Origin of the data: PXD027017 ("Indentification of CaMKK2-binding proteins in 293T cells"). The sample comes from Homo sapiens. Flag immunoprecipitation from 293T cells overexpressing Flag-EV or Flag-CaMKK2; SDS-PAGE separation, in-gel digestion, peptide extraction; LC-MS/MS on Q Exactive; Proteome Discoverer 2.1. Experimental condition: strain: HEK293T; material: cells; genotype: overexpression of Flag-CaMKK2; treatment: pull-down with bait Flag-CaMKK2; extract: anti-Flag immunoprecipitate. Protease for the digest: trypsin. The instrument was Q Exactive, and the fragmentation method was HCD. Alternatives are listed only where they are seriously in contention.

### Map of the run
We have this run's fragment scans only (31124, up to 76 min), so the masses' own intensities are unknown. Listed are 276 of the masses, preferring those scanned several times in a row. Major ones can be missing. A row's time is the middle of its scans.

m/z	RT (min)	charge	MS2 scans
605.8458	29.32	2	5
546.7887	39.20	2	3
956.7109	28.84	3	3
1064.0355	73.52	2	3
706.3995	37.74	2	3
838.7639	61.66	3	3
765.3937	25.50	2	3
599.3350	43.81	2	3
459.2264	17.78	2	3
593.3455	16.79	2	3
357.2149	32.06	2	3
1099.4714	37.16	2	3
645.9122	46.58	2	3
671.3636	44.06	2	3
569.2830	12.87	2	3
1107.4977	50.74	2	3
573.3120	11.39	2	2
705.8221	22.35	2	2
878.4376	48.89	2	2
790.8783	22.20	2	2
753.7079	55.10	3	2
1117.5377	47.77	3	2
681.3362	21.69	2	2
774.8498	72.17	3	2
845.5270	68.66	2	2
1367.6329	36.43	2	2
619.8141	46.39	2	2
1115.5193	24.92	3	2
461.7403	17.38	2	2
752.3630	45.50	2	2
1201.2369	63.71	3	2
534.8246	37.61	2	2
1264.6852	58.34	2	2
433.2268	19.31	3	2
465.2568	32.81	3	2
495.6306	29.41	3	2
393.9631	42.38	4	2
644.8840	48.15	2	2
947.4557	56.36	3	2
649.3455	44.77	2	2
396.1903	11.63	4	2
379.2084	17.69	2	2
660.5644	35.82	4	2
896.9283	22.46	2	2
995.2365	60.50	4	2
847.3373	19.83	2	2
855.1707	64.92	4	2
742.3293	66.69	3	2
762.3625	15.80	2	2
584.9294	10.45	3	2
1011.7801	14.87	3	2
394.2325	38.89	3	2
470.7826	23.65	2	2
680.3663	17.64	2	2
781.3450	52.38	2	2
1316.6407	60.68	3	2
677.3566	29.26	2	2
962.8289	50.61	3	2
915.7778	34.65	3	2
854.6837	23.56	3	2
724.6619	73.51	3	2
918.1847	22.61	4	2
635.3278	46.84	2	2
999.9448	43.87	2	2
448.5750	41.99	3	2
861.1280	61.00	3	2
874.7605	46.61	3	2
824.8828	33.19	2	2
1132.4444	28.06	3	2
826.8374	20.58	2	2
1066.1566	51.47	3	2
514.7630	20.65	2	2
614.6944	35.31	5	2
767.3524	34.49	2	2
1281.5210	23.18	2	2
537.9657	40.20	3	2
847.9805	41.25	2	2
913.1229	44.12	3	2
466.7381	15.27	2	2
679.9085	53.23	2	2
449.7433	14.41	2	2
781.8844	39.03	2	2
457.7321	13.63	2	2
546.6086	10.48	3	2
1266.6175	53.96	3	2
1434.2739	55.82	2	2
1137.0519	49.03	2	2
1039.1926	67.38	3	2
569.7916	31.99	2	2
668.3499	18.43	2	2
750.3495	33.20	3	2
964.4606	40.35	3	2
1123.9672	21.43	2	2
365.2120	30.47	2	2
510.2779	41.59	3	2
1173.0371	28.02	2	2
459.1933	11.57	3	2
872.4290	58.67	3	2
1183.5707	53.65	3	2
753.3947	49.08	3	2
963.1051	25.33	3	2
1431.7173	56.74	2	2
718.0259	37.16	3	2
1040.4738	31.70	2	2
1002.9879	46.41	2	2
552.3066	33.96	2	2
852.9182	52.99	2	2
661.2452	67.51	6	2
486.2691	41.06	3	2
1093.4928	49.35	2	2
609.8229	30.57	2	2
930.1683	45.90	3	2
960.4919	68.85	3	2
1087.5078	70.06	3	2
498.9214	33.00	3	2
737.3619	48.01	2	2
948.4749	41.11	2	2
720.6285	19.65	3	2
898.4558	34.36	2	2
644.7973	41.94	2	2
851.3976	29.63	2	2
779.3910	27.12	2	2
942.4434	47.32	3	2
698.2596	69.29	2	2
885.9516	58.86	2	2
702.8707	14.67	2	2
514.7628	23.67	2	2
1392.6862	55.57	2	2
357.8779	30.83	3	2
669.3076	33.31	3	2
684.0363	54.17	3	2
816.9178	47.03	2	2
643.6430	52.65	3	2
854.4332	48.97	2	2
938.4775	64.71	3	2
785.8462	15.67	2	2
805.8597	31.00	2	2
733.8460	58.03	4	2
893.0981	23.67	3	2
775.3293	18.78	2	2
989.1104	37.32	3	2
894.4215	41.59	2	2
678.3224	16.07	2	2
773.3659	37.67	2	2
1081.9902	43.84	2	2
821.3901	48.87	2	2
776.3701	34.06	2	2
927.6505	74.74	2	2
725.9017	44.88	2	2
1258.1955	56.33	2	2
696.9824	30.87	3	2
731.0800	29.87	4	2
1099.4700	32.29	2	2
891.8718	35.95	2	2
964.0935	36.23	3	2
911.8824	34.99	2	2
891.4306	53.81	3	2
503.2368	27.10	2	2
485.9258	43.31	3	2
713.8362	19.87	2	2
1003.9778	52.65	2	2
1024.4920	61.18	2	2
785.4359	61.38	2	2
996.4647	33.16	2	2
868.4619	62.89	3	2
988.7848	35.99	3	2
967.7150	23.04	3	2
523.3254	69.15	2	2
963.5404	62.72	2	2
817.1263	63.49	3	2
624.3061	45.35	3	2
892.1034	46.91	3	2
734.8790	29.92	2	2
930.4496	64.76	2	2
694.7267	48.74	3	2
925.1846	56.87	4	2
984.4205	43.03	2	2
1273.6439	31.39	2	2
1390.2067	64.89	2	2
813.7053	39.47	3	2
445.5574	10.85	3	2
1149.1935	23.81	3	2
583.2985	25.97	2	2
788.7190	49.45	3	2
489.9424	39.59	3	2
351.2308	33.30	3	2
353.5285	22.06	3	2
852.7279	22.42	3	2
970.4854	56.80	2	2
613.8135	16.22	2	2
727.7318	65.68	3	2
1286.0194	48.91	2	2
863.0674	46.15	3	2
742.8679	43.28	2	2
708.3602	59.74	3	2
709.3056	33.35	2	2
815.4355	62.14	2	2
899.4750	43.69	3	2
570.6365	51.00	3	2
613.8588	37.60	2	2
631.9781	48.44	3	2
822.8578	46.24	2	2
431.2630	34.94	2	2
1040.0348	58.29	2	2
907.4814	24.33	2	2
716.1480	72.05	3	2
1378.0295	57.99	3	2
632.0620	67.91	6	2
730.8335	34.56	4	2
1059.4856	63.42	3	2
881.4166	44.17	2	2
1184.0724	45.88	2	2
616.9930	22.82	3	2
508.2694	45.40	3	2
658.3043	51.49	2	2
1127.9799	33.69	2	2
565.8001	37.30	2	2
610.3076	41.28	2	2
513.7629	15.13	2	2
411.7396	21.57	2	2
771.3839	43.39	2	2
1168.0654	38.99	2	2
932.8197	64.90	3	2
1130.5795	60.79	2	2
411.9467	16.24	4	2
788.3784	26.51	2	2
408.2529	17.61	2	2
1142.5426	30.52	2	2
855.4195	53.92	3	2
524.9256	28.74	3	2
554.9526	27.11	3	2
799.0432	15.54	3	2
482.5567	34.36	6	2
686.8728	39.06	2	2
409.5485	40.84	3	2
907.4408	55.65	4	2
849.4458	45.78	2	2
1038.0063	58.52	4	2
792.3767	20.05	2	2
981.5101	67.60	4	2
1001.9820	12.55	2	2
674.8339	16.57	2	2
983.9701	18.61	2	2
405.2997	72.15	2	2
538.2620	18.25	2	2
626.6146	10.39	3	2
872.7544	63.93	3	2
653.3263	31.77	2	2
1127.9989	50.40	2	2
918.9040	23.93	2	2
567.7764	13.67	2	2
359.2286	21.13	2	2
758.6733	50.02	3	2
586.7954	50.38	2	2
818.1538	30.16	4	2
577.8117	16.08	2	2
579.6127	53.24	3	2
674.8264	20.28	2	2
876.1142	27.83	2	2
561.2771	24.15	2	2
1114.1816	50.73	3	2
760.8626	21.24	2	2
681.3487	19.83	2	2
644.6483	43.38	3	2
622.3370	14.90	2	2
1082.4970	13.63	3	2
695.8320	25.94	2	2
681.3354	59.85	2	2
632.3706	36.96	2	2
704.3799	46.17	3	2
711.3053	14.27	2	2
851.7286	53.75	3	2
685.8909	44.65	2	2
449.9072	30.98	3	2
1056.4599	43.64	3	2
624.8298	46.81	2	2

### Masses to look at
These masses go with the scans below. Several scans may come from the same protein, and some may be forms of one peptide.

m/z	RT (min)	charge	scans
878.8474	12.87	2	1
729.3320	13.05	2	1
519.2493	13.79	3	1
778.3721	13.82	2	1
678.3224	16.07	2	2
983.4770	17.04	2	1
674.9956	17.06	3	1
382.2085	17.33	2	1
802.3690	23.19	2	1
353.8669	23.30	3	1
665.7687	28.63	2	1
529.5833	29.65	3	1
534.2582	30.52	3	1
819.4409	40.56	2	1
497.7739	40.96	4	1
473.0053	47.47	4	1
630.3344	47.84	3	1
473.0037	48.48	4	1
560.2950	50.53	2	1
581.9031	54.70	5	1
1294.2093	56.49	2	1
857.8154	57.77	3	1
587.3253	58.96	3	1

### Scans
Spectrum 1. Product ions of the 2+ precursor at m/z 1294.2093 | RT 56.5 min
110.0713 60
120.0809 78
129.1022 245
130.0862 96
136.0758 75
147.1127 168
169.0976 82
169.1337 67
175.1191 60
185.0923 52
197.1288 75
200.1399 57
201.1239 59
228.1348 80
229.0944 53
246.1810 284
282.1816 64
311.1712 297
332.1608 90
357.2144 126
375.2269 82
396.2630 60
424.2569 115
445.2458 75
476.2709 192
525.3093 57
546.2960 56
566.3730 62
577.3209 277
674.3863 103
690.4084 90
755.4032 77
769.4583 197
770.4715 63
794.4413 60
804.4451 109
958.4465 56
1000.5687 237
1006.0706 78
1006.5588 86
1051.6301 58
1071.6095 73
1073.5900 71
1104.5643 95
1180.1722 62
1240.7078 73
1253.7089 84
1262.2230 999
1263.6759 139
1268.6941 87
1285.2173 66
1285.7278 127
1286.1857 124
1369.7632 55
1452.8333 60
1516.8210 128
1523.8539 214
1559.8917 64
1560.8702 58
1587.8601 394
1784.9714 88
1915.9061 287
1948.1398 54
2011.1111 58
Suggested sequence: VETGILRPGM[Oxidation]VVTFAPVNITTEVK
Assignment confidence: confident
Annotated peaks: immonium F (120.0809); y1-H2O (129.1022); y1-NH3 (130.0862); y1 (147.1127); a2 (201.1239); y2 (246.1810); internal PVN (311.1712); y3-H2O (357.2144); y3 (375.2269); internal PVNI (424.2569); y4 (476.2709); y5 (577.3209); y6 (690.4084); b7 (769.4583); b15++ (794.4413); y7 (804.4451); y9 (1000.5687); b19++ (1006.0706); y10 (1071.6095); y22++ (1180.1722); a12 (1240.7078); p-CH4SO++ (1262.2230); b12 (1268.6941); p-H2O++ (1285.2173); p-H2O++ isotope (1285.7278); b13 (1369.7632); b14-CH4SO (1452.8333); b14 (1516.8210); b15-CH4SO (1523.8539); b15 (1587.8601); b19 (2011.1111)

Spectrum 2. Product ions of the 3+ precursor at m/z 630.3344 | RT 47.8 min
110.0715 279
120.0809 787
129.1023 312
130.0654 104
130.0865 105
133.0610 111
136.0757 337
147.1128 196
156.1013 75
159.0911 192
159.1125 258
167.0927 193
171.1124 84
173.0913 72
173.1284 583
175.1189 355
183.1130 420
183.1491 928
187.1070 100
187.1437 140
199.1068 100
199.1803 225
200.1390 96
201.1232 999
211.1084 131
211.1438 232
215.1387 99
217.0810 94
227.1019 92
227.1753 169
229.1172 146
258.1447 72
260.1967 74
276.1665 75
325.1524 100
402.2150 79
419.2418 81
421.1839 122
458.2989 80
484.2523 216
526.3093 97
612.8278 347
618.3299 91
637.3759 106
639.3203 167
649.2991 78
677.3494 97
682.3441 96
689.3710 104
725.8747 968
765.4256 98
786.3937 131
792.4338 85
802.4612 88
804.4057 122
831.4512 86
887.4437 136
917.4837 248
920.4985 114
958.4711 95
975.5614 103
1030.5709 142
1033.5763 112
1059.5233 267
Suggested sequence: EVPIPEH[Carbamidomethyl]IDIYHLTR
Assignment confidence: probable
Annotated peaks: immonium H (110.0715); immonium Y (136.0757); y1 (175.1189); a2 (201.1232); b2-H2O (211.1084); b2 (229.1172); y2 (276.1665); internal PEH[Carbamidomethyl] (421.1839); y4 (526.3093); y9++ (612.8278); y10++ (677.3494); b11++ (682.3441); y5 (689.3710); y11++ (725.8747); y6 (802.4612); y7 (917.4837); y8 (1030.5709)

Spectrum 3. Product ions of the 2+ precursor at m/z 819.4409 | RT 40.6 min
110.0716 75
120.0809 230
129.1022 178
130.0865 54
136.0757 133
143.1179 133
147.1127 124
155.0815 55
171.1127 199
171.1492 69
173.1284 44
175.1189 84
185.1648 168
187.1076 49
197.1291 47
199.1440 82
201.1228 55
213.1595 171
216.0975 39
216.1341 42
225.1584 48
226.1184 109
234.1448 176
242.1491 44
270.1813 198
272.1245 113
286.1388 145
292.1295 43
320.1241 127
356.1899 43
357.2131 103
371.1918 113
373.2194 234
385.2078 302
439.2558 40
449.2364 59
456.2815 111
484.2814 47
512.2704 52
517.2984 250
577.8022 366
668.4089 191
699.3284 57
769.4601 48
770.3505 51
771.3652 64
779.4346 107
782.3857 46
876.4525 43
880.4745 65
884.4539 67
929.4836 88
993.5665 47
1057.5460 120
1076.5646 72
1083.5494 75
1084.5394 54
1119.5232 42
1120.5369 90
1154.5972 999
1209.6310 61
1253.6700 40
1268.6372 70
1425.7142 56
Suggested sequence: VLGDVPGAC[Carbamidomethyl]TPVVPTR
Assignment confidence: confident
Annotated peaks: internal LG-CO (143.1179); internal PG (155.0815); internal LG (171.1127); internal VV-CO (171.1492); y1 (175.1189); a2 (185.1648); internal VP (197.1291); internal VV (199.1440); b2 (213.1595); internal PGA (226.1184); b3 (270.1813); internal GDV (272.1245); internal LGD (286.1388); y3-NH3 (356.1899); a4 (357.2131); y3 (373.2194); b4 (385.2078); a5 (456.2815); b5 (484.2814); y11++ (577.8022); y6 (668.4089); y7 (769.4601); y8 (929.4836); y10 (1057.5460); y11 (1154.5972); y12 (1253.6700); y14 (1425.7142)

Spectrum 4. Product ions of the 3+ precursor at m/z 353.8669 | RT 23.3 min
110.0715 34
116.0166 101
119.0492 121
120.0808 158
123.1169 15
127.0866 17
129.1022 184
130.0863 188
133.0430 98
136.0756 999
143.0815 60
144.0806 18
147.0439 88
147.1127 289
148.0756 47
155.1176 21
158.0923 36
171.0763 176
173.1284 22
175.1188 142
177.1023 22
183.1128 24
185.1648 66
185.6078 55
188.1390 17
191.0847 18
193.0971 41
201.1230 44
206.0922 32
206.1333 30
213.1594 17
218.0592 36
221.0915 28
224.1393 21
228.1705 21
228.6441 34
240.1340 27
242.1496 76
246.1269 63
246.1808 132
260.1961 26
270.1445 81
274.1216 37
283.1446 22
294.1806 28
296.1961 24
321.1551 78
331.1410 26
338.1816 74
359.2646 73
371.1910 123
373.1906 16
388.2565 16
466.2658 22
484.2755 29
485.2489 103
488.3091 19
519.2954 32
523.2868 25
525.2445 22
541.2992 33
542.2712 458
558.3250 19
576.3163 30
Suggested sequence: [Carbamidomethyl]-LAELC[Carbamidomethyl]GVLK
Assignment confidence: likely
Annotated peaks: y1-H2O (129.1022); y1-NH3 (130.0863); immonium C(cam) (133.0430); y1 (147.1127); b2-H2O (224.1393); b2 (242.1496); y2 (260.1961); y3 (359.2646); b3 (371.1910); b4-H2O (466.2658); b4 (484.2755); y5 (576.3163)

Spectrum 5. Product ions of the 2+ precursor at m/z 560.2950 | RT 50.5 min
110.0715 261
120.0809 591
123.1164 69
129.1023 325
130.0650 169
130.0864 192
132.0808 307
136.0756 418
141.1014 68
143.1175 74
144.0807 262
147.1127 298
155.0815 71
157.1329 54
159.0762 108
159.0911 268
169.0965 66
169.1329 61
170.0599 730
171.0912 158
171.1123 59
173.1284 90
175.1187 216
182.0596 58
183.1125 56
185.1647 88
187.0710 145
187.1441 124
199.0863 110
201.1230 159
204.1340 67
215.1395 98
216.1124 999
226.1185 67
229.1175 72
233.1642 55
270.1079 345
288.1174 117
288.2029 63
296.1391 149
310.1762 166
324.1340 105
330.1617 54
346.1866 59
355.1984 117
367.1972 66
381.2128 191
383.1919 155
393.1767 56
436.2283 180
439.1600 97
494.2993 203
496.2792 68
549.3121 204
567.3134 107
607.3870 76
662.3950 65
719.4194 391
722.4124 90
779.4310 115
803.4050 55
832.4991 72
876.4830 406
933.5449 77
Suggested sequence: no confident match

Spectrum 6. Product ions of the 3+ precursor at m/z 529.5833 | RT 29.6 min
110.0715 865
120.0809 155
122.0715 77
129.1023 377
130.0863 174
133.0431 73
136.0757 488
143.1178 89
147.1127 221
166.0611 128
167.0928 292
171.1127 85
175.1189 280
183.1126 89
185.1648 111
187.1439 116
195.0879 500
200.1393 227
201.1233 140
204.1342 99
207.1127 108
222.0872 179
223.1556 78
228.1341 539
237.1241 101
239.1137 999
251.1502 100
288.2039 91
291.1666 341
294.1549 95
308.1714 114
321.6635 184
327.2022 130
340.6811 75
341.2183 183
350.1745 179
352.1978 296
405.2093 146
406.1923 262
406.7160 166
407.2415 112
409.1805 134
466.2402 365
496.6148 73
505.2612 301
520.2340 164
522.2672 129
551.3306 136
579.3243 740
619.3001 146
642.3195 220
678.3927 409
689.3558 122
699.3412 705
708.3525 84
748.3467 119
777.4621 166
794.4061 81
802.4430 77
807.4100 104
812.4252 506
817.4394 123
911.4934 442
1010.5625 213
Suggested sequence: TPLHC[Carbamidomethyl]VMEVDTER
Assignment confidence: probable
Annotated peaks: immonium H (110.0715); immonium C(cam) (133.0431); a2 (171.1127); y1 (175.1189); y3 (405.2093); y4 (520.2340); y5 (619.3001); b6 (708.3525); y6 (748.3467)

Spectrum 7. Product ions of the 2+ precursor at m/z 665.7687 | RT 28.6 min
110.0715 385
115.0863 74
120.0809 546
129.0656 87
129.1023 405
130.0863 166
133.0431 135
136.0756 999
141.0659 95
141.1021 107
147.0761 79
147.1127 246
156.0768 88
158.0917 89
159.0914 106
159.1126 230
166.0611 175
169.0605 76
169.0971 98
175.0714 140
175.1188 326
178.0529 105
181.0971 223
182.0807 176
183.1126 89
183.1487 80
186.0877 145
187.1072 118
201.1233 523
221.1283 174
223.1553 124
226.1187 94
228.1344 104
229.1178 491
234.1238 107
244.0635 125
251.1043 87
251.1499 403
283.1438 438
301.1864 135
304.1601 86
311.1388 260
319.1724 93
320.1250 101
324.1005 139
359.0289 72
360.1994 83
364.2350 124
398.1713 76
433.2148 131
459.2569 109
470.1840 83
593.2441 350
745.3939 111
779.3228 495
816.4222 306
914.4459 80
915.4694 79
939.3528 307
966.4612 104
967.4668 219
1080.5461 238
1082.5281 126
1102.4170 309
Suggested sequence: VEYC[Carbamidomethyl]WC[Carbamidomethyl]NSGR
Assignment confidence: confident
Annotated peaks: immonium C(cam) (133.0431); immonium Y (136.0756); y1-NH3 (158.0917); immonium W (159.0914); y1 (175.1188); a2 (201.1233); b2 (229.1178); y3 (319.1724); y4 (433.2148); y7++ (470.1840); y5 (593.2441); y6 (779.3228); y7 (939.3528); y8 (1102.4170)

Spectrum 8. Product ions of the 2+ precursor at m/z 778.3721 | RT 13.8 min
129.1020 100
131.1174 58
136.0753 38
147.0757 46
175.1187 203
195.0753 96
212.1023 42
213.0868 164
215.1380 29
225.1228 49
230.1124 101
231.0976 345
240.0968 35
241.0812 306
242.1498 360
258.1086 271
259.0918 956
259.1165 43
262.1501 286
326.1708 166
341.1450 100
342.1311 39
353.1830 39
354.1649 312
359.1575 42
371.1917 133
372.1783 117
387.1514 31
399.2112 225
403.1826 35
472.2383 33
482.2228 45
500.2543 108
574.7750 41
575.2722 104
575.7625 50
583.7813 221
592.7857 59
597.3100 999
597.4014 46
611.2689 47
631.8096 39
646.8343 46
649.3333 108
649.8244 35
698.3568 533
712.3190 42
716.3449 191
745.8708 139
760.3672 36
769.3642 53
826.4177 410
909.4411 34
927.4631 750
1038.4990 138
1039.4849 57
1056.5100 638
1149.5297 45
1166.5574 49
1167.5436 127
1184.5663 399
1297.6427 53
Suggested sequence: EEIQETQTPTHSR
Assignment confidence: confident
Annotated peaks: y1 (175.1187); internal TQ-H2O (212.1023); internal TQ (230.1124); a2 (231.0976); internal QE-H2O (240.0968); b2-H2O (241.0812); internal IQ (242.1498); internal QE (258.1086); b2 (259.0918); y2 (262.1501); internal QET-H2O (341.1450); internal EIQ-H2O (353.1830); b3-H2O (354.1649); internal QET (359.1575); internal EIQ (371.1917); b3 (372.1783); y3 (399.2112); internal IQET (472.2383); b4-H2O (482.2228); y4 (500.2543); y10-H2O++ (583.7813); y10++ (592.7857); y5 (597.3100); b5-H2O (611.2689); y11++ (649.3333); y6 (698.3568); b6-H2O (712.3190); p-H2O++ (769.3642); y7 (826.4177); y8-H2O (909.4411); y8 (927.4631); y9-H2O (1038.4990); y9-NH3 (1039.4849); y9 (1056.5100); y10-H2O (1166.5574); y10-NH3 (1167.5436); y10 (1184.5663); y11 (1297.6427)

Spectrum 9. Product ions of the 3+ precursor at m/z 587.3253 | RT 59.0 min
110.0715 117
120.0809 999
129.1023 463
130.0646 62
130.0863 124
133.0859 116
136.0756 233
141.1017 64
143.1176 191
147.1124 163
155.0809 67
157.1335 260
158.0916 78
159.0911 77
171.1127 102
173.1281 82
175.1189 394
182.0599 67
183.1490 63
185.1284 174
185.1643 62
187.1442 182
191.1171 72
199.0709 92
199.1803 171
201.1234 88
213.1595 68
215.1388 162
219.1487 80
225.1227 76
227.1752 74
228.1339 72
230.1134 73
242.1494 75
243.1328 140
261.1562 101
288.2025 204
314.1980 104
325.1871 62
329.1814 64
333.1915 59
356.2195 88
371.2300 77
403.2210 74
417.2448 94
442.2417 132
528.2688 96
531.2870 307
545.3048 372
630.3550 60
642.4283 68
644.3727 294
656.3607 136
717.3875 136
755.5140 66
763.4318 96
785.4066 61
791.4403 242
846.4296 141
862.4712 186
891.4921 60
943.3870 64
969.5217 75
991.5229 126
Suggested sequence: [Carbamidomethyl]-VKEEIIEAFVQELR
Assignment confidence: possible
Lower-ranked matches: VK[Carbamidomethyl]EEIIEAFVQELR - unlikely
Same sequence; the site is what is uncertain.
Annotated peaks under the best match: immonium F (120.0809); a1 (129.1023); y1-NH3 (158.0916); y1 (175.1189); internal II-CO (199.1803); internal EI-CO (215.1388); internal EI-H2O (225.1227); internal II (227.1752); internal VQ (228.1339); internal EI (243.1328); y2 (288.2025); internal EII (356.2195); y3 (417.2448); y4 (545.3048); y5 (644.3727); b5 (656.3607); y6 (791.4403); y7 (862.4712); b8 (969.5217); y8 (991.5229)

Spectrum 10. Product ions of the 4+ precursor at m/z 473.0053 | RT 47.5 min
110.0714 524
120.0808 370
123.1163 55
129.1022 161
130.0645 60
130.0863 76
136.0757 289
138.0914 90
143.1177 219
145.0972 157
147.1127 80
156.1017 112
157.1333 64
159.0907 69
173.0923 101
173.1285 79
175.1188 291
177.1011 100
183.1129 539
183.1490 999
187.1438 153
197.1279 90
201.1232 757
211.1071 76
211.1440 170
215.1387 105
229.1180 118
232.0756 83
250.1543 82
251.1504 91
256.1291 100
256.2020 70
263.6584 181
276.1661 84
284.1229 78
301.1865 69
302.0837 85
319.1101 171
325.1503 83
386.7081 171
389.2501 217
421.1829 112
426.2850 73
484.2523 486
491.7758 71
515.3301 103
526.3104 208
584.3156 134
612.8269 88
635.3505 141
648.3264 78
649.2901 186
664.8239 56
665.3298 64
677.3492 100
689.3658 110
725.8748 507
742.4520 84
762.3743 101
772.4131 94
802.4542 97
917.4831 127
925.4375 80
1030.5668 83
Suggested sequence: EVPIPEH[Carbamidomethyl]IDIYHLTR
Assignment confidence: possible
Lower-ranked matches: EVPIPE[Carbamidomethyl]HIDIYHLTR - unlikely
Same sequence; the site is what is uncertain.
Annotated peaks under the best match: immonium H (110.0714); immonium Y (136.0757); y1 (175.1188); internal PI-CO (183.1490); internal LT-CO (187.1438); internal VP (197.1279); a2 (201.1232); b2-H2O (211.1071); internal PI (211.1440); internal LT (215.1387); b2 (229.1180); internal HL (251.1504); y4++ (263.6584); y2 (276.1661); y3 (389.2501); internal PEH[Carbamidomethyl] (421.1829); y11+++ (484.2523); y4 (526.3104); y9++ (612.8269); internal PEH[Carbamidomethyl]ID (649.2901); y10++ (677.3492); y5 (689.3658); y11++ (725.8748); internal PEH[Carbamidomethyl]IDI (762.3743); y6 (802.4542); y7 (917.4831); y8 (1030.5668)

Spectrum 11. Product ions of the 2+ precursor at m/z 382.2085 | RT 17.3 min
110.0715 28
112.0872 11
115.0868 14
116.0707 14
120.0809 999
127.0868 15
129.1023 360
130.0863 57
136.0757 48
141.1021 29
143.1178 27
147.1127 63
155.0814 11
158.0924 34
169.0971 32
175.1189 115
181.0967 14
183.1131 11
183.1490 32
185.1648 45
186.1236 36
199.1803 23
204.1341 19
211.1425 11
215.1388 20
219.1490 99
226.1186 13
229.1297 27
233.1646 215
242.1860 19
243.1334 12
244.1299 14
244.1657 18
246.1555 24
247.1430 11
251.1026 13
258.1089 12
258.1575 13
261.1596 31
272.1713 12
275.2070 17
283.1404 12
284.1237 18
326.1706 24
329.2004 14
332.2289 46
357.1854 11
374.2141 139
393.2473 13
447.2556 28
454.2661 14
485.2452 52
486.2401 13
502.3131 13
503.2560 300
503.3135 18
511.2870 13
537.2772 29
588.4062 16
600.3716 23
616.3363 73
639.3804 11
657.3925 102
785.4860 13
Suggested sequence: KDKMGGK
Assignment confidence: probable
Annotated peaks: y1-H2O (129.1023); y1-NH3 (130.0863); y1 (147.1127); y2-H2O (186.1236); y2 (204.1341); b2-H2O (226.1186); b4-H2O++ (243.1334); b2 (244.1299); y3 (261.1596); b4-H2O (485.2452); b4-NH3 (486.2401); b4 (503.2560)

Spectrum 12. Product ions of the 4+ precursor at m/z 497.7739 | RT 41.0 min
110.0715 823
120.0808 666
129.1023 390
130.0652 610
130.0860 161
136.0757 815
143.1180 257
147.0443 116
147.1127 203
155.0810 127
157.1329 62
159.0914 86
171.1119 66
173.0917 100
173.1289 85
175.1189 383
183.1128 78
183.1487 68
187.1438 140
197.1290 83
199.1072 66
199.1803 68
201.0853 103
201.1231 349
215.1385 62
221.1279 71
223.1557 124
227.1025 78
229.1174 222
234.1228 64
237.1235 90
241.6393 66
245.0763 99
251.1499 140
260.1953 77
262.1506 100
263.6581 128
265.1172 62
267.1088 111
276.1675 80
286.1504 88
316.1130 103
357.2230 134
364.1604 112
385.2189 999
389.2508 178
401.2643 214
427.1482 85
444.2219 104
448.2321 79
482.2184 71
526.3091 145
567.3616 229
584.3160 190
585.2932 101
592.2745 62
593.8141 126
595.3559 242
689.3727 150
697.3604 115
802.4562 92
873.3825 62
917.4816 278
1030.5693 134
Relative to scan 2, the neutral mass is about 99.09 Da heavier. Recurring here: scan 2's y1, y2, y4, y5, y6, y7 and y8.
Suggested sequence: REVPIPEHIDIYHLTR
Assignment confidence: confident
Annotated peaks: immonium H (110.0715); immonium Y (136.0757); y1 (175.1189); internal LT-CO (187.1438); internal VP (197.1290); internal PE-CO (199.1072); internal EV-CO (201.1231); internal LT (215.1385); internal HI-CO (223.1557); internal PE (227.1025); internal EV (229.1174); b4++ (241.6393); internal HI (251.1499); y4++ (263.6581); internal EH (267.1088); y2 (276.1675); b2 (286.1504); a3 (357.2230); internal PEH (364.1604); b3 (385.2189); y3 (389.2508); y4 (526.3091); a5 (567.3616); y9++ (584.3160); internal PEHID (592.2745); b10++ (593.8141); b5 (595.3559); y5 (689.3727); y11++ (697.3604); y6 (802.4562); y7 (917.4816); y8 (1030.5693)

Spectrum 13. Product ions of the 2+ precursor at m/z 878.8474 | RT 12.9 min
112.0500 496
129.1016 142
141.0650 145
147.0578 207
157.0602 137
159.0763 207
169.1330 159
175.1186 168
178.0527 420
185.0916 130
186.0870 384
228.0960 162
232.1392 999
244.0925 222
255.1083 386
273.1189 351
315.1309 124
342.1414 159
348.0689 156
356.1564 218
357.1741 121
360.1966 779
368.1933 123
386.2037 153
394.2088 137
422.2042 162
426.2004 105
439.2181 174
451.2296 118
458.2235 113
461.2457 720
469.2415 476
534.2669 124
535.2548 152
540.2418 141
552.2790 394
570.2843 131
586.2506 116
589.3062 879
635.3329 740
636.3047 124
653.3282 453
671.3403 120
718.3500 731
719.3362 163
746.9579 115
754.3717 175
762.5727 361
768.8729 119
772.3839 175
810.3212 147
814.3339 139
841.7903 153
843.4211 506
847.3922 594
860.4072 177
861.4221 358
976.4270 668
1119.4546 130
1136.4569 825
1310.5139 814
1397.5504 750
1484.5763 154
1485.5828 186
Suggested sequence: GGASSSC[Propionamide]C[Carbamidomethyl]EEEQTQGR
Assignment confidence: probable
Annotated peaks: internal AS-H2O (141.0650); internal AS (159.0763); y1 (175.1186); b3 (186.0870); y2 (232.1392); b4-H2O (255.1083); b4 (273.1189); b5-H2O (342.1414); y3 (360.1966); y4 (461.2457); y5 (589.3062); y6 (718.3500); y7 (847.3922); y8 (976.4270); y9-NH3 (1119.4546); y9 (1136.4569); y10 (1310.5139); y11 (1397.5504); y12 (1484.5763); y12 isotope (1485.5828)

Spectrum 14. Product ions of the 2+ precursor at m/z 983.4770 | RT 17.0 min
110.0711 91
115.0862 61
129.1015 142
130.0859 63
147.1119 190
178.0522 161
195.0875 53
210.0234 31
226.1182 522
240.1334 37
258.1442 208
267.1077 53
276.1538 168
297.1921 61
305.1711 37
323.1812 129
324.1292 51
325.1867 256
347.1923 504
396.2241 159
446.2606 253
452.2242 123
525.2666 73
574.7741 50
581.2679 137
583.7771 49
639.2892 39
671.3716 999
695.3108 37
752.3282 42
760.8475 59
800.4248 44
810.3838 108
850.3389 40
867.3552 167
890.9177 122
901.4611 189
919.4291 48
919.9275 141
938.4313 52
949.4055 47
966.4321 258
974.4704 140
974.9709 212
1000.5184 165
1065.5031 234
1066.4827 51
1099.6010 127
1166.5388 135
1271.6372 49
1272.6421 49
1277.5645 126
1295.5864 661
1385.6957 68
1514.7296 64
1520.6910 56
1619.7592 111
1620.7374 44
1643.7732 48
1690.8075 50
Suggested sequence: KGHEENGDVVTEPQVAEK
Assignment confidence: confident
Annotated peaks: immonium H (110.0711); y1-H2O (129.1015); y1-NH3 (130.0859); y1 (147.1119); internal GH (195.0875); internal PQ (226.1182); y2-H2O (258.1442); internal HE (267.1077); y2 (276.1538); b3-H2O (305.1711); b3 (323.1812); internal GHE (324.1292); internal PQV (325.1867); y3 (347.1923); internal PQVA (396.2241); y4 (446.2606); b4 (452.2242); internal PQVAE (525.2666); b11-H2O++ (574.7741); b5 (581.2679); b11++ (583.7771); b12-H2O++ (639.2892); y6 (671.3716); b6 (695.3108); b7 (752.3282); b14++ (760.8475); y7 (800.4248); b15++ (810.3838); b8-NH3 (850.3389); b8 (867.3552); y16++ (890.9177); y8 (901.4611); y17++ (919.4291); a9 (938.4313); b9-NH3 (949.4055); b9 (966.4321); p-H2O++ (974.4704); p-NH3++ (974.9709); y9 (1000.5184); b10 (1065.5031); y10 (1099.6010); b11 (1166.5388); y12 (1271.6372); y12 isotope (1272.6421); b12-H2O (1277.5645); b12 (1295.5864); y13 (1385.6957); y14 (1514.7296); b14 (1520.6910); b15 (1619.7592); y15 (1643.7732); b16 (1690.8075)

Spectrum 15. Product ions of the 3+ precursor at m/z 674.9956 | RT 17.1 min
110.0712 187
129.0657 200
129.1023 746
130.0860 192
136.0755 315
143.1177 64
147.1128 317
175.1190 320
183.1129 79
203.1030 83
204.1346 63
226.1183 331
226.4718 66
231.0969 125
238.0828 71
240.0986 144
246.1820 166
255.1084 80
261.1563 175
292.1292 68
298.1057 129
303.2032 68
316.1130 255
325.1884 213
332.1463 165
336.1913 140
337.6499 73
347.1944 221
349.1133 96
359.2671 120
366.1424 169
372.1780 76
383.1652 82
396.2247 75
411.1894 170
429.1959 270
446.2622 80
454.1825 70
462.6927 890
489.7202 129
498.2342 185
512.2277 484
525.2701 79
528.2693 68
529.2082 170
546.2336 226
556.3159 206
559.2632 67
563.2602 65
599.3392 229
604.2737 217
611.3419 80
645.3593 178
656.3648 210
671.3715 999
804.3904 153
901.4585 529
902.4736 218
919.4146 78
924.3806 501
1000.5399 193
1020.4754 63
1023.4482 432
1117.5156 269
Suggested sequence: KGHEENGD[Carbamidomethyl]VVTEPQVAEK
Assignment confidence: unlikely
Lower-ranked matches: KGH[Carbamidomethyl]EENGDVVTEPQVAEK - unlikely
Same sequence; the site is what is uncertain.
Annotated peaks under the best match: immonium H (110.0712); y1-H2O (129.1023); y1-NH3 (130.0860); y1 (147.1128); internal TE-CO (203.1030); internal PQ (226.1183); internal TE (231.0969); internal PQV (325.1884); y6++ (336.1913); y3 (347.1944); internal PQVA (396.2247); y4 (446.2622); b8-NH3++ (454.1825); b8++ (462.6927); b9++ (512.2277); internal PQVAE (525.2701); y5-H2O (556.3159); b5-H2O (563.2602); y6 (671.3715); y8 (901.4585); y16++ (919.4146); b8 (924.3806); y9 (1000.5399); b9 (1023.4482)

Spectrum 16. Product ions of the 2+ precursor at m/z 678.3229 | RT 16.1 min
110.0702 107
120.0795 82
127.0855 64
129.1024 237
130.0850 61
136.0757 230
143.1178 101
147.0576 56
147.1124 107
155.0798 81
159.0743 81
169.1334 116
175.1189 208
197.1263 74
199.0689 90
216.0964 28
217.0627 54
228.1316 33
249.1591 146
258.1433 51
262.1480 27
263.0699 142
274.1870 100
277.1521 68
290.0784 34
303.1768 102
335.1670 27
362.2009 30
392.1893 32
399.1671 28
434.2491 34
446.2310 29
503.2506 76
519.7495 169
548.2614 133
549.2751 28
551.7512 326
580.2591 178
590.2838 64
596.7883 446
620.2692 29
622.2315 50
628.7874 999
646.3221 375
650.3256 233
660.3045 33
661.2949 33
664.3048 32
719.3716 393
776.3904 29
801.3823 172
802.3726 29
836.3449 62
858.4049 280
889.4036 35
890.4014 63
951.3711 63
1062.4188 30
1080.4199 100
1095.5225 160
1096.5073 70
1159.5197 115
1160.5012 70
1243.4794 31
Suggested sequence: VPGPM[Oxidation]GPNSGPSSR
Assignment confidence: confident
Annotated peaks: a2 (169.1334); y1 (175.1189); b2 (197.1263); y2 (262.1480); y8-H2O++ (392.1893); internal PGPM[Oxidation] (399.1671); y4 (446.2310); y5 (503.2506); y11-CH4SO++ (519.7495); y12-CH4SO++ (548.2614); y11++ (551.7512); y12++ (580.2591); y6 (590.2838); y13-CH4SO++ (596.7883); y13-NH3++ (620.2692); y13++ (628.7874); p-CH4SO++ (646.3221); y8 (801.3823); b9-NH3 (836.3449); y9 (858.4049); y12 (1159.5197)
Likely interfering peptide: IYEDGDDDMKR, charge 2, m/z 678.79; its peaks: b2 (277.1521); y3 (434.2491); y4 (549.2751); y5 (664.3048); y9 (1080.4199); y10 (1243.4794)

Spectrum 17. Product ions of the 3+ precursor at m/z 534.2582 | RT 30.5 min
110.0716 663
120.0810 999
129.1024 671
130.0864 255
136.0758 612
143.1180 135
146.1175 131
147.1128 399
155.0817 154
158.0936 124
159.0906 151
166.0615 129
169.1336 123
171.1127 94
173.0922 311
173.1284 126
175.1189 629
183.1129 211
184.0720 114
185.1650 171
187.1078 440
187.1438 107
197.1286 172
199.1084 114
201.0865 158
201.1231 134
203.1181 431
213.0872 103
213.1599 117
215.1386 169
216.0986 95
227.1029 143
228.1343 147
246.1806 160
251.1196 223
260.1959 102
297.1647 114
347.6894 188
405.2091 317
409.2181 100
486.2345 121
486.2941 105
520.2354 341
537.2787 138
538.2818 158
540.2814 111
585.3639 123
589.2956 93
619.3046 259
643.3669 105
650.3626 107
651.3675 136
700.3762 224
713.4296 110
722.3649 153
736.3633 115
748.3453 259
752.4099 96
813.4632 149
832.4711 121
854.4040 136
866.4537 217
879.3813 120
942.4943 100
Suggested sequence: TPLHC[Propionamide]VMEVDTER
Assignment confidence: unlikely
Annotated peaks: immonium H (110.0716); y1-NH3 (158.0936); a2 (171.1127); y1 (175.1189); b2 (199.1084); y3 (405.2091); y4 (520.2354); y5 (619.3046); b6 (722.3649); y6 (748.3453); y7 (879.3813)

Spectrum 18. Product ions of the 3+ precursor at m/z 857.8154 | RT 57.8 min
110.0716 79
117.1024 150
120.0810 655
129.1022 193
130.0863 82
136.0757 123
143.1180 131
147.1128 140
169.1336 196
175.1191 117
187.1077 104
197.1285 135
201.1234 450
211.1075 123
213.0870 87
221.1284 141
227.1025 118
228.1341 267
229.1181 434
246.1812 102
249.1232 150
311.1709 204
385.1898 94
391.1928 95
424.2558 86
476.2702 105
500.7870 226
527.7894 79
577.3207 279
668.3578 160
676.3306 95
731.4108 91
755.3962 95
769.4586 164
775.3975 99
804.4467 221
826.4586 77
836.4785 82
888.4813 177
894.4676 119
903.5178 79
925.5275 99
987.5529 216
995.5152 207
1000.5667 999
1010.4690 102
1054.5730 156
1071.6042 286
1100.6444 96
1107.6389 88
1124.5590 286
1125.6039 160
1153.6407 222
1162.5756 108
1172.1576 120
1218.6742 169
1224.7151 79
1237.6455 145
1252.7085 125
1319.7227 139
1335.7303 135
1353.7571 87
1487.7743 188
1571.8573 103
Compared with scan 1, this peptide measures about 15.98 Da lighter. The peaks in common include scan 1's b7, y1, y2, y4, y5, y7, y9 and y10. Moved by the same mass, divided by the ion's charge: that scan's b12 to 1252.7085, b13 to 1353.7571, b15 to 1571.8573, y22++ to 1172.1576.
Suggested sequence: VETGILRPGMVVTFAPVNITTEVK
Assignment confidence: confident
Annotated peaks: immonium F (120.0810); y1-H2O (129.1022); y1-NH3 (130.0863); y1 (147.1128); internal PV-CO (169.1336); internal PV (197.1285); a2 (201.1234); b2-H2O (211.1075); internal TF-CO (221.1284); internal NI (228.1341); b2 (229.1181); y2 (246.1812); internal TF (249.1232); internal PVN (311.1709); internal PGMV (385.1898); internal PVNI (424.2558); y4 (476.2702); y9++ (500.7870); b10++ (527.7894); y5 (577.3207); b7 (769.4586); y7 (804.4467); y8 (903.5178); y9 (1000.5667); b10 (1054.5730); y10 (1071.6042); b11 (1153.6407); y22++ (1172.1576); y11 (1218.6742); a12 (1224.7151); b12 (1252.7085); y12 (1319.7227); b13 (1353.7571); b15 (1571.8573)

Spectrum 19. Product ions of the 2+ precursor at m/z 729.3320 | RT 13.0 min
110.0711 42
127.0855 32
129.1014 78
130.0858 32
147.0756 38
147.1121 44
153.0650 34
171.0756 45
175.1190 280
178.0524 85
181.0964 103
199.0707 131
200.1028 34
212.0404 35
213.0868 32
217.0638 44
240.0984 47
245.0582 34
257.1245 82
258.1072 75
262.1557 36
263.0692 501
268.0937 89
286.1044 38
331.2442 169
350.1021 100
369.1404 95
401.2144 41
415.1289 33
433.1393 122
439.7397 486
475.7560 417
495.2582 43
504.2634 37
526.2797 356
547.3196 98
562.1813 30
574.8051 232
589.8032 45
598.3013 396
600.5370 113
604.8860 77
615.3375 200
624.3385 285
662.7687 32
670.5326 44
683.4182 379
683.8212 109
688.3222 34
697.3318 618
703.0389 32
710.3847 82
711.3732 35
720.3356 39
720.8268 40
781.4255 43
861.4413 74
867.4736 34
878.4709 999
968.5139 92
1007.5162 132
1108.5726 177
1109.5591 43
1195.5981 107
Suggested sequence: M[Oxidation]DSTEPAYSEK[Dimethyl]R
Assignment confidence: probable
Annotated peaks: y1 (175.1190); b2-CH4SO (199.0707); b2-H2O (245.0582); b2 (263.0692); b3-CH4SO (286.1044); y2 (331.2442); b3 (350.1021); b4-H2O (433.1393); y7++ (439.7397); y8-H2O++ (495.2582); y8++ (504.2634); y4 (547.3196); b5-H2O (562.1813); y10++ (598.3013); p-CH4SO++ (697.3318); y5 (710.3847); p-H2O++ (720.3356); p-NH3++ (720.8268); y6 (781.4255); y7-NH3 (861.4413); y7 (878.4709); y8 (1007.5162); y9 (1108.5726); y10 (1195.5981)

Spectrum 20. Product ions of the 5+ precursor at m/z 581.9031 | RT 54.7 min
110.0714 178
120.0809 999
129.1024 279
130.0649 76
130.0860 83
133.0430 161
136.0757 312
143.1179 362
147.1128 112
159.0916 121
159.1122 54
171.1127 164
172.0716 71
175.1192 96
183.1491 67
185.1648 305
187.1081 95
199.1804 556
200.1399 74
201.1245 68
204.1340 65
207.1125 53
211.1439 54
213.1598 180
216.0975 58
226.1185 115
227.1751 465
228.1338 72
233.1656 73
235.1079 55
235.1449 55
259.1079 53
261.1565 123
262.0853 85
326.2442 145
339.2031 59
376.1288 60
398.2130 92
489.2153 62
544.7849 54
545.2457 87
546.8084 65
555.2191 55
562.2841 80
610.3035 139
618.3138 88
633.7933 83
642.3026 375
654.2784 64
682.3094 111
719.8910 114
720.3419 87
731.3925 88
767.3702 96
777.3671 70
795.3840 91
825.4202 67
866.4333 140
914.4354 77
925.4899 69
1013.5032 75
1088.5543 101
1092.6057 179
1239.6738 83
Suggested sequence: ILVLVSHSQDFLNGVC[Carbamidomethyl]TNIIHM[Oxidation]HNK
Assignment confidence: confident
Annotated peaks: immonium H (110.0714); immonium F (120.0809); y1-H2O (129.1024); y1-NH3 (130.0860); immonium C(cam) (133.0430); y1 (147.1128); internal VS-CO (159.1122); internal NG (172.0716); internal LV-CO (185.1648); internal VS (187.1081); a2 (199.1804); internal LN-CO (200.1399); internal LV (213.1598); internal SQ (216.0975); b2 (227.1751); internal LN (228.1338); y2 (261.1565); internal C[Carbamidomethyl]T (262.0853); b3 (326.2442); internal C[Carbamidomethyl]TN (376.1288); y3 (398.2130); internal C[Carbamidomethyl]TNI (489.2153); y4 (545.2457); b10++ (546.8084); y9++ (562.2841); y10-CH4SO++ (610.3035); y5-CH4SO (618.3138); y10-NH3++ (633.7933); y10++ (642.3026); y5 (682.3094); y12++ (720.3419); y6-CH4SO (731.3925); y13++ (777.3671); y6 (795.3840); b10 (1092.6057); b11 (1239.6738)

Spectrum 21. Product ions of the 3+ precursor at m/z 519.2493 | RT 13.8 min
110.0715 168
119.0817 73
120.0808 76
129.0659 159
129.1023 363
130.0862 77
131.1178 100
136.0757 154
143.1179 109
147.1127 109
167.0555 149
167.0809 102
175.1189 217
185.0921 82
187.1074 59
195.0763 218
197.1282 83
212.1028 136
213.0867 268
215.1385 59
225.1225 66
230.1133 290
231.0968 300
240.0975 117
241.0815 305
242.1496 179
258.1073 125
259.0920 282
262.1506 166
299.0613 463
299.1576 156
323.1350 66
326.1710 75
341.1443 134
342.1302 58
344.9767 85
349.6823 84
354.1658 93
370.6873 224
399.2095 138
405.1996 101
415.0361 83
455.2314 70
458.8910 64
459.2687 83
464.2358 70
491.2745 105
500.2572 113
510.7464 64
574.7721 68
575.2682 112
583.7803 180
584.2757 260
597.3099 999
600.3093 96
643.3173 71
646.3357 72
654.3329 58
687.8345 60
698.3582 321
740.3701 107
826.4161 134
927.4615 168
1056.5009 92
Same neutral mass as scan 8, at another charge and at about the same time. The peaks in common include that scan's y1, y2, y3, y4, y5, y6, y7 and y8.
Suggested sequence: EEIQETQTPTHSR
Assignment confidence: confident
Annotated peaks: immonium H (110.0715); y1 (175.1189); internal TQ-H2O (212.1028); internal TQ (230.1133); a2 (231.0968); internal QE-H2O (240.0975); b2-H2O (241.0815); internal IQ (242.1496); internal QE (258.1073); b2 (259.0920); y2 (262.1506); y5++ (299.1576); y6++ (349.6823); b3-H2O (354.1658); y3 (399.2095); y7-NH3++ (405.1996); y8-H2O++ (455.2314); y8++ (464.2358); y4 (500.2572); y10-H2O++ (583.7803); y10-NH3++ (584.2757); y5 (597.3099); y6 (698.3582); y7 (826.4161); y8 (927.4615)

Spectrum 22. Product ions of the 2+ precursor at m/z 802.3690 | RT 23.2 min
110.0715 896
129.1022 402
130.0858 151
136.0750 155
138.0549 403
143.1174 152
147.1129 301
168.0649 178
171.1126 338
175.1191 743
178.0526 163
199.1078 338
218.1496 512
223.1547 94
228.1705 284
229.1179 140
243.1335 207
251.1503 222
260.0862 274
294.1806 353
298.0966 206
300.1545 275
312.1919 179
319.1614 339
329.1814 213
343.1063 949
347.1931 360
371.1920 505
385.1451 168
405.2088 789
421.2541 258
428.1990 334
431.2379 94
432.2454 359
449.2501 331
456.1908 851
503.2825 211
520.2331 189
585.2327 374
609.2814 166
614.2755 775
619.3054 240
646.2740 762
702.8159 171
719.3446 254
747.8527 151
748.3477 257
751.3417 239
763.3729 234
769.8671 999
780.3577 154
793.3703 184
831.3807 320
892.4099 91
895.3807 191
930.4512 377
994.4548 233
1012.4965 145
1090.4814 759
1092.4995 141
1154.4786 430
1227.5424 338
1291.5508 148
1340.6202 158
Suggested sequence: TPLHC[Carbamidomethyl]VM[Oxidation]EVDTER picked at isotope +1
Assignment confidence: confident
Annotated peaks: immonium H (110.0715); a2 (171.1126); y1 (175.1191); b2 (199.1078); b3-H2O (294.1806); b3 (312.1919); y3 (405.2088); a4 (421.2541); b7++ (428.1990); b4-H2O (431.2379); b4 (449.2501); y4 (520.2331); b5 (609.2814); y10-CH4SO++ (614.2755); y5 (619.3054); y10++ (646.2740); y11++ (702.8159); y12-CH4SO++ (719.3446); y6 (748.3477); y12++ (751.3417); p-CH4SO++ (769.8671); y7-CH4SO (831.3807); y7 (895.3807); y8-CH4SO (930.4512); y8 (994.4548); y9-CH4SO (1090.4814); y9 (1154.4786); y10-CH4SO (1227.5424); y10 (1291.5508); y11-CH4SO (1340.6202)

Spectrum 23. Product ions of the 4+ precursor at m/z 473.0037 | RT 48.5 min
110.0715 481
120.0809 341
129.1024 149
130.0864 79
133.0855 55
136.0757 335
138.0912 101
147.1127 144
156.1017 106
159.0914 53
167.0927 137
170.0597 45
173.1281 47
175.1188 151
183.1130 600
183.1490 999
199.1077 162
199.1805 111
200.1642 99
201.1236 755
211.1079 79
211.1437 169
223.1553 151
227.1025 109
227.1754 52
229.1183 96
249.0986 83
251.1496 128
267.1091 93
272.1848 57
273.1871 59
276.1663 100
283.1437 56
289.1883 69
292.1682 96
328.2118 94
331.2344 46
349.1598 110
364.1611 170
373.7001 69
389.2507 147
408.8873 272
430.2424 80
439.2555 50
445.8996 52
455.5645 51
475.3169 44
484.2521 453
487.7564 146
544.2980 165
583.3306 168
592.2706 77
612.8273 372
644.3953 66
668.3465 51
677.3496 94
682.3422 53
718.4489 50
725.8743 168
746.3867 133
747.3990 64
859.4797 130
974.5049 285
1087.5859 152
The same neutral mass as scan 2, in a different charge state. A modification may sit on another residue here, which would move the fragments between the two sites. Shared peaks include scan 2's b2, y1, y2, y9++, y10++ and y11++.
Suggested sequence: EVPIPEHIDIYH[Carbamidomethyl]LTR
Assignment confidence: probable
Annotated peaks: immonium H (110.0715); immonium Y (136.0757); y1 (175.1188); internal PI-CO (183.1490); internal PE-CO (199.1077); a2 (201.1236); b2-H2O (211.1079); internal PI (211.1437); internal HI-CO (223.1553); internal PE (227.1025); b2 (229.1183); internal EH-H2O (249.0986); internal HI (251.1496); internal EH (267.1091); y2 (276.1663); y4++ (292.1682); internal PEH (364.1611); y5++ (373.7001); y3 (389.2507); y9+++ (408.8873); y6++ (430.2424); b4 (439.2555); y11+++ (484.2521); y7++ (487.7564); y8++ (544.2980); y4 (583.3306); internal PEHID (592.2706); y9++ (612.8273); y10-H2O++ (668.3465); y10++ (677.3496); y11++ (725.8743); y5 (746.3867); y6 (859.4797); y7 (974.5049); y8 (1087.5859)

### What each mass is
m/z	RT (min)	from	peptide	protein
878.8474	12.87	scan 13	GGASSSC[Propionamide]C[Carbamidomethyl]EEEQTQGR	TSR3
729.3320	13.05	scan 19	M[Oxidation]DSTEPAYSEK[Dimethyl]R	EEF1A2
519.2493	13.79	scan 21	EEIQETQTPTHSR	NIFK
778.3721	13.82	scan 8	EEIQETQTPTHSR	NIFK
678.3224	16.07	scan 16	VPGPM[Oxidation]GPNSGPSSR	DERPC
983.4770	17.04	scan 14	KGHEENGDVVTEPQVAEK	ABCF2
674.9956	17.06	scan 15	KGHEENGD[Carbamidomethyl]VVTEPQVAEK (only a guess)	ABCF2, if the peptide is right
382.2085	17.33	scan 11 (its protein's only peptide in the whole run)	KDKMGGK	DNAAF19 (rests on one peptide)
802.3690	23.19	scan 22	TPLHC[Carbamidomethyl]VM[Oxidation]EVDTER picked at isotope +1	ABCF2
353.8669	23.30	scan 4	[Carbamidomethyl]-LAELC[Carbamidomethyl]GVLK (uncertain)	IPO4, if the peptide is right
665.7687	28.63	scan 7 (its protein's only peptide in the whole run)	VEYC[Carbamidomethyl]WC[Carbamidomethyl]NSGR	PLAT (rests on one peptide)
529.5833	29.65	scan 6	TPLHC[Carbamidomethyl]VMEVDTER	ABCF2
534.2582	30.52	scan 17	TPLHC[Propionamide]VMEVDTER (only a guess)	ABCF2, if the peptide is right
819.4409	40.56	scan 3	VLGDVPGAC[Carbamidomethyl]TPVVPTR	ZNHIT2
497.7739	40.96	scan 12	REVPIPEHIDIYHLTR	ABCF2
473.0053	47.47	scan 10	EVPIPEH[Carbamidomethyl]IDIYHLTR (only a guess)	ABCF2, if the peptide is right
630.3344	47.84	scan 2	EVPIPEH[Carbamidomethyl]IDIYHLTR	ABCF2
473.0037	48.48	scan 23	EVPIPEHIDIYH[Carbamidomethyl]LTR	ABCF2
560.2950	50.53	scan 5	unknown	-
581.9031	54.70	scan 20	ILVLVSHSQDFLNGVC[Carbamidomethyl]TNIIHM[Oxidation]HNK	ABCF2
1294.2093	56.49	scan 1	VETGILRPGM[Oxidation]VVTFAPVNITTEVK	EEF1A2
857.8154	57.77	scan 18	VETGILRPGMVVTFAPVNITTEVK	EEF1A2
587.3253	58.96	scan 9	[Carbamidomethyl]-VKEEIIEAFVQELR (uncertain)	VASP, if the peptide is right

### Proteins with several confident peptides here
- Scans 1, 18 and 19: 2 peptides of Elongation factor 1-alpha 2 (EEF1A2, Q05639). These scans cover residues 155-166 and 267-290 of its 463 residues.
- Scans 2, 6, 12, 14, 20, 22 and 23: 5 peptides of ATP-binding cassette sub-family F member 2 (ABCF2, Q9UG63). These scans cover residues 25-42, 134-149, 157-169 and 277-301 of its 623 residues. Scans 10, 15 and 17 may belong here too.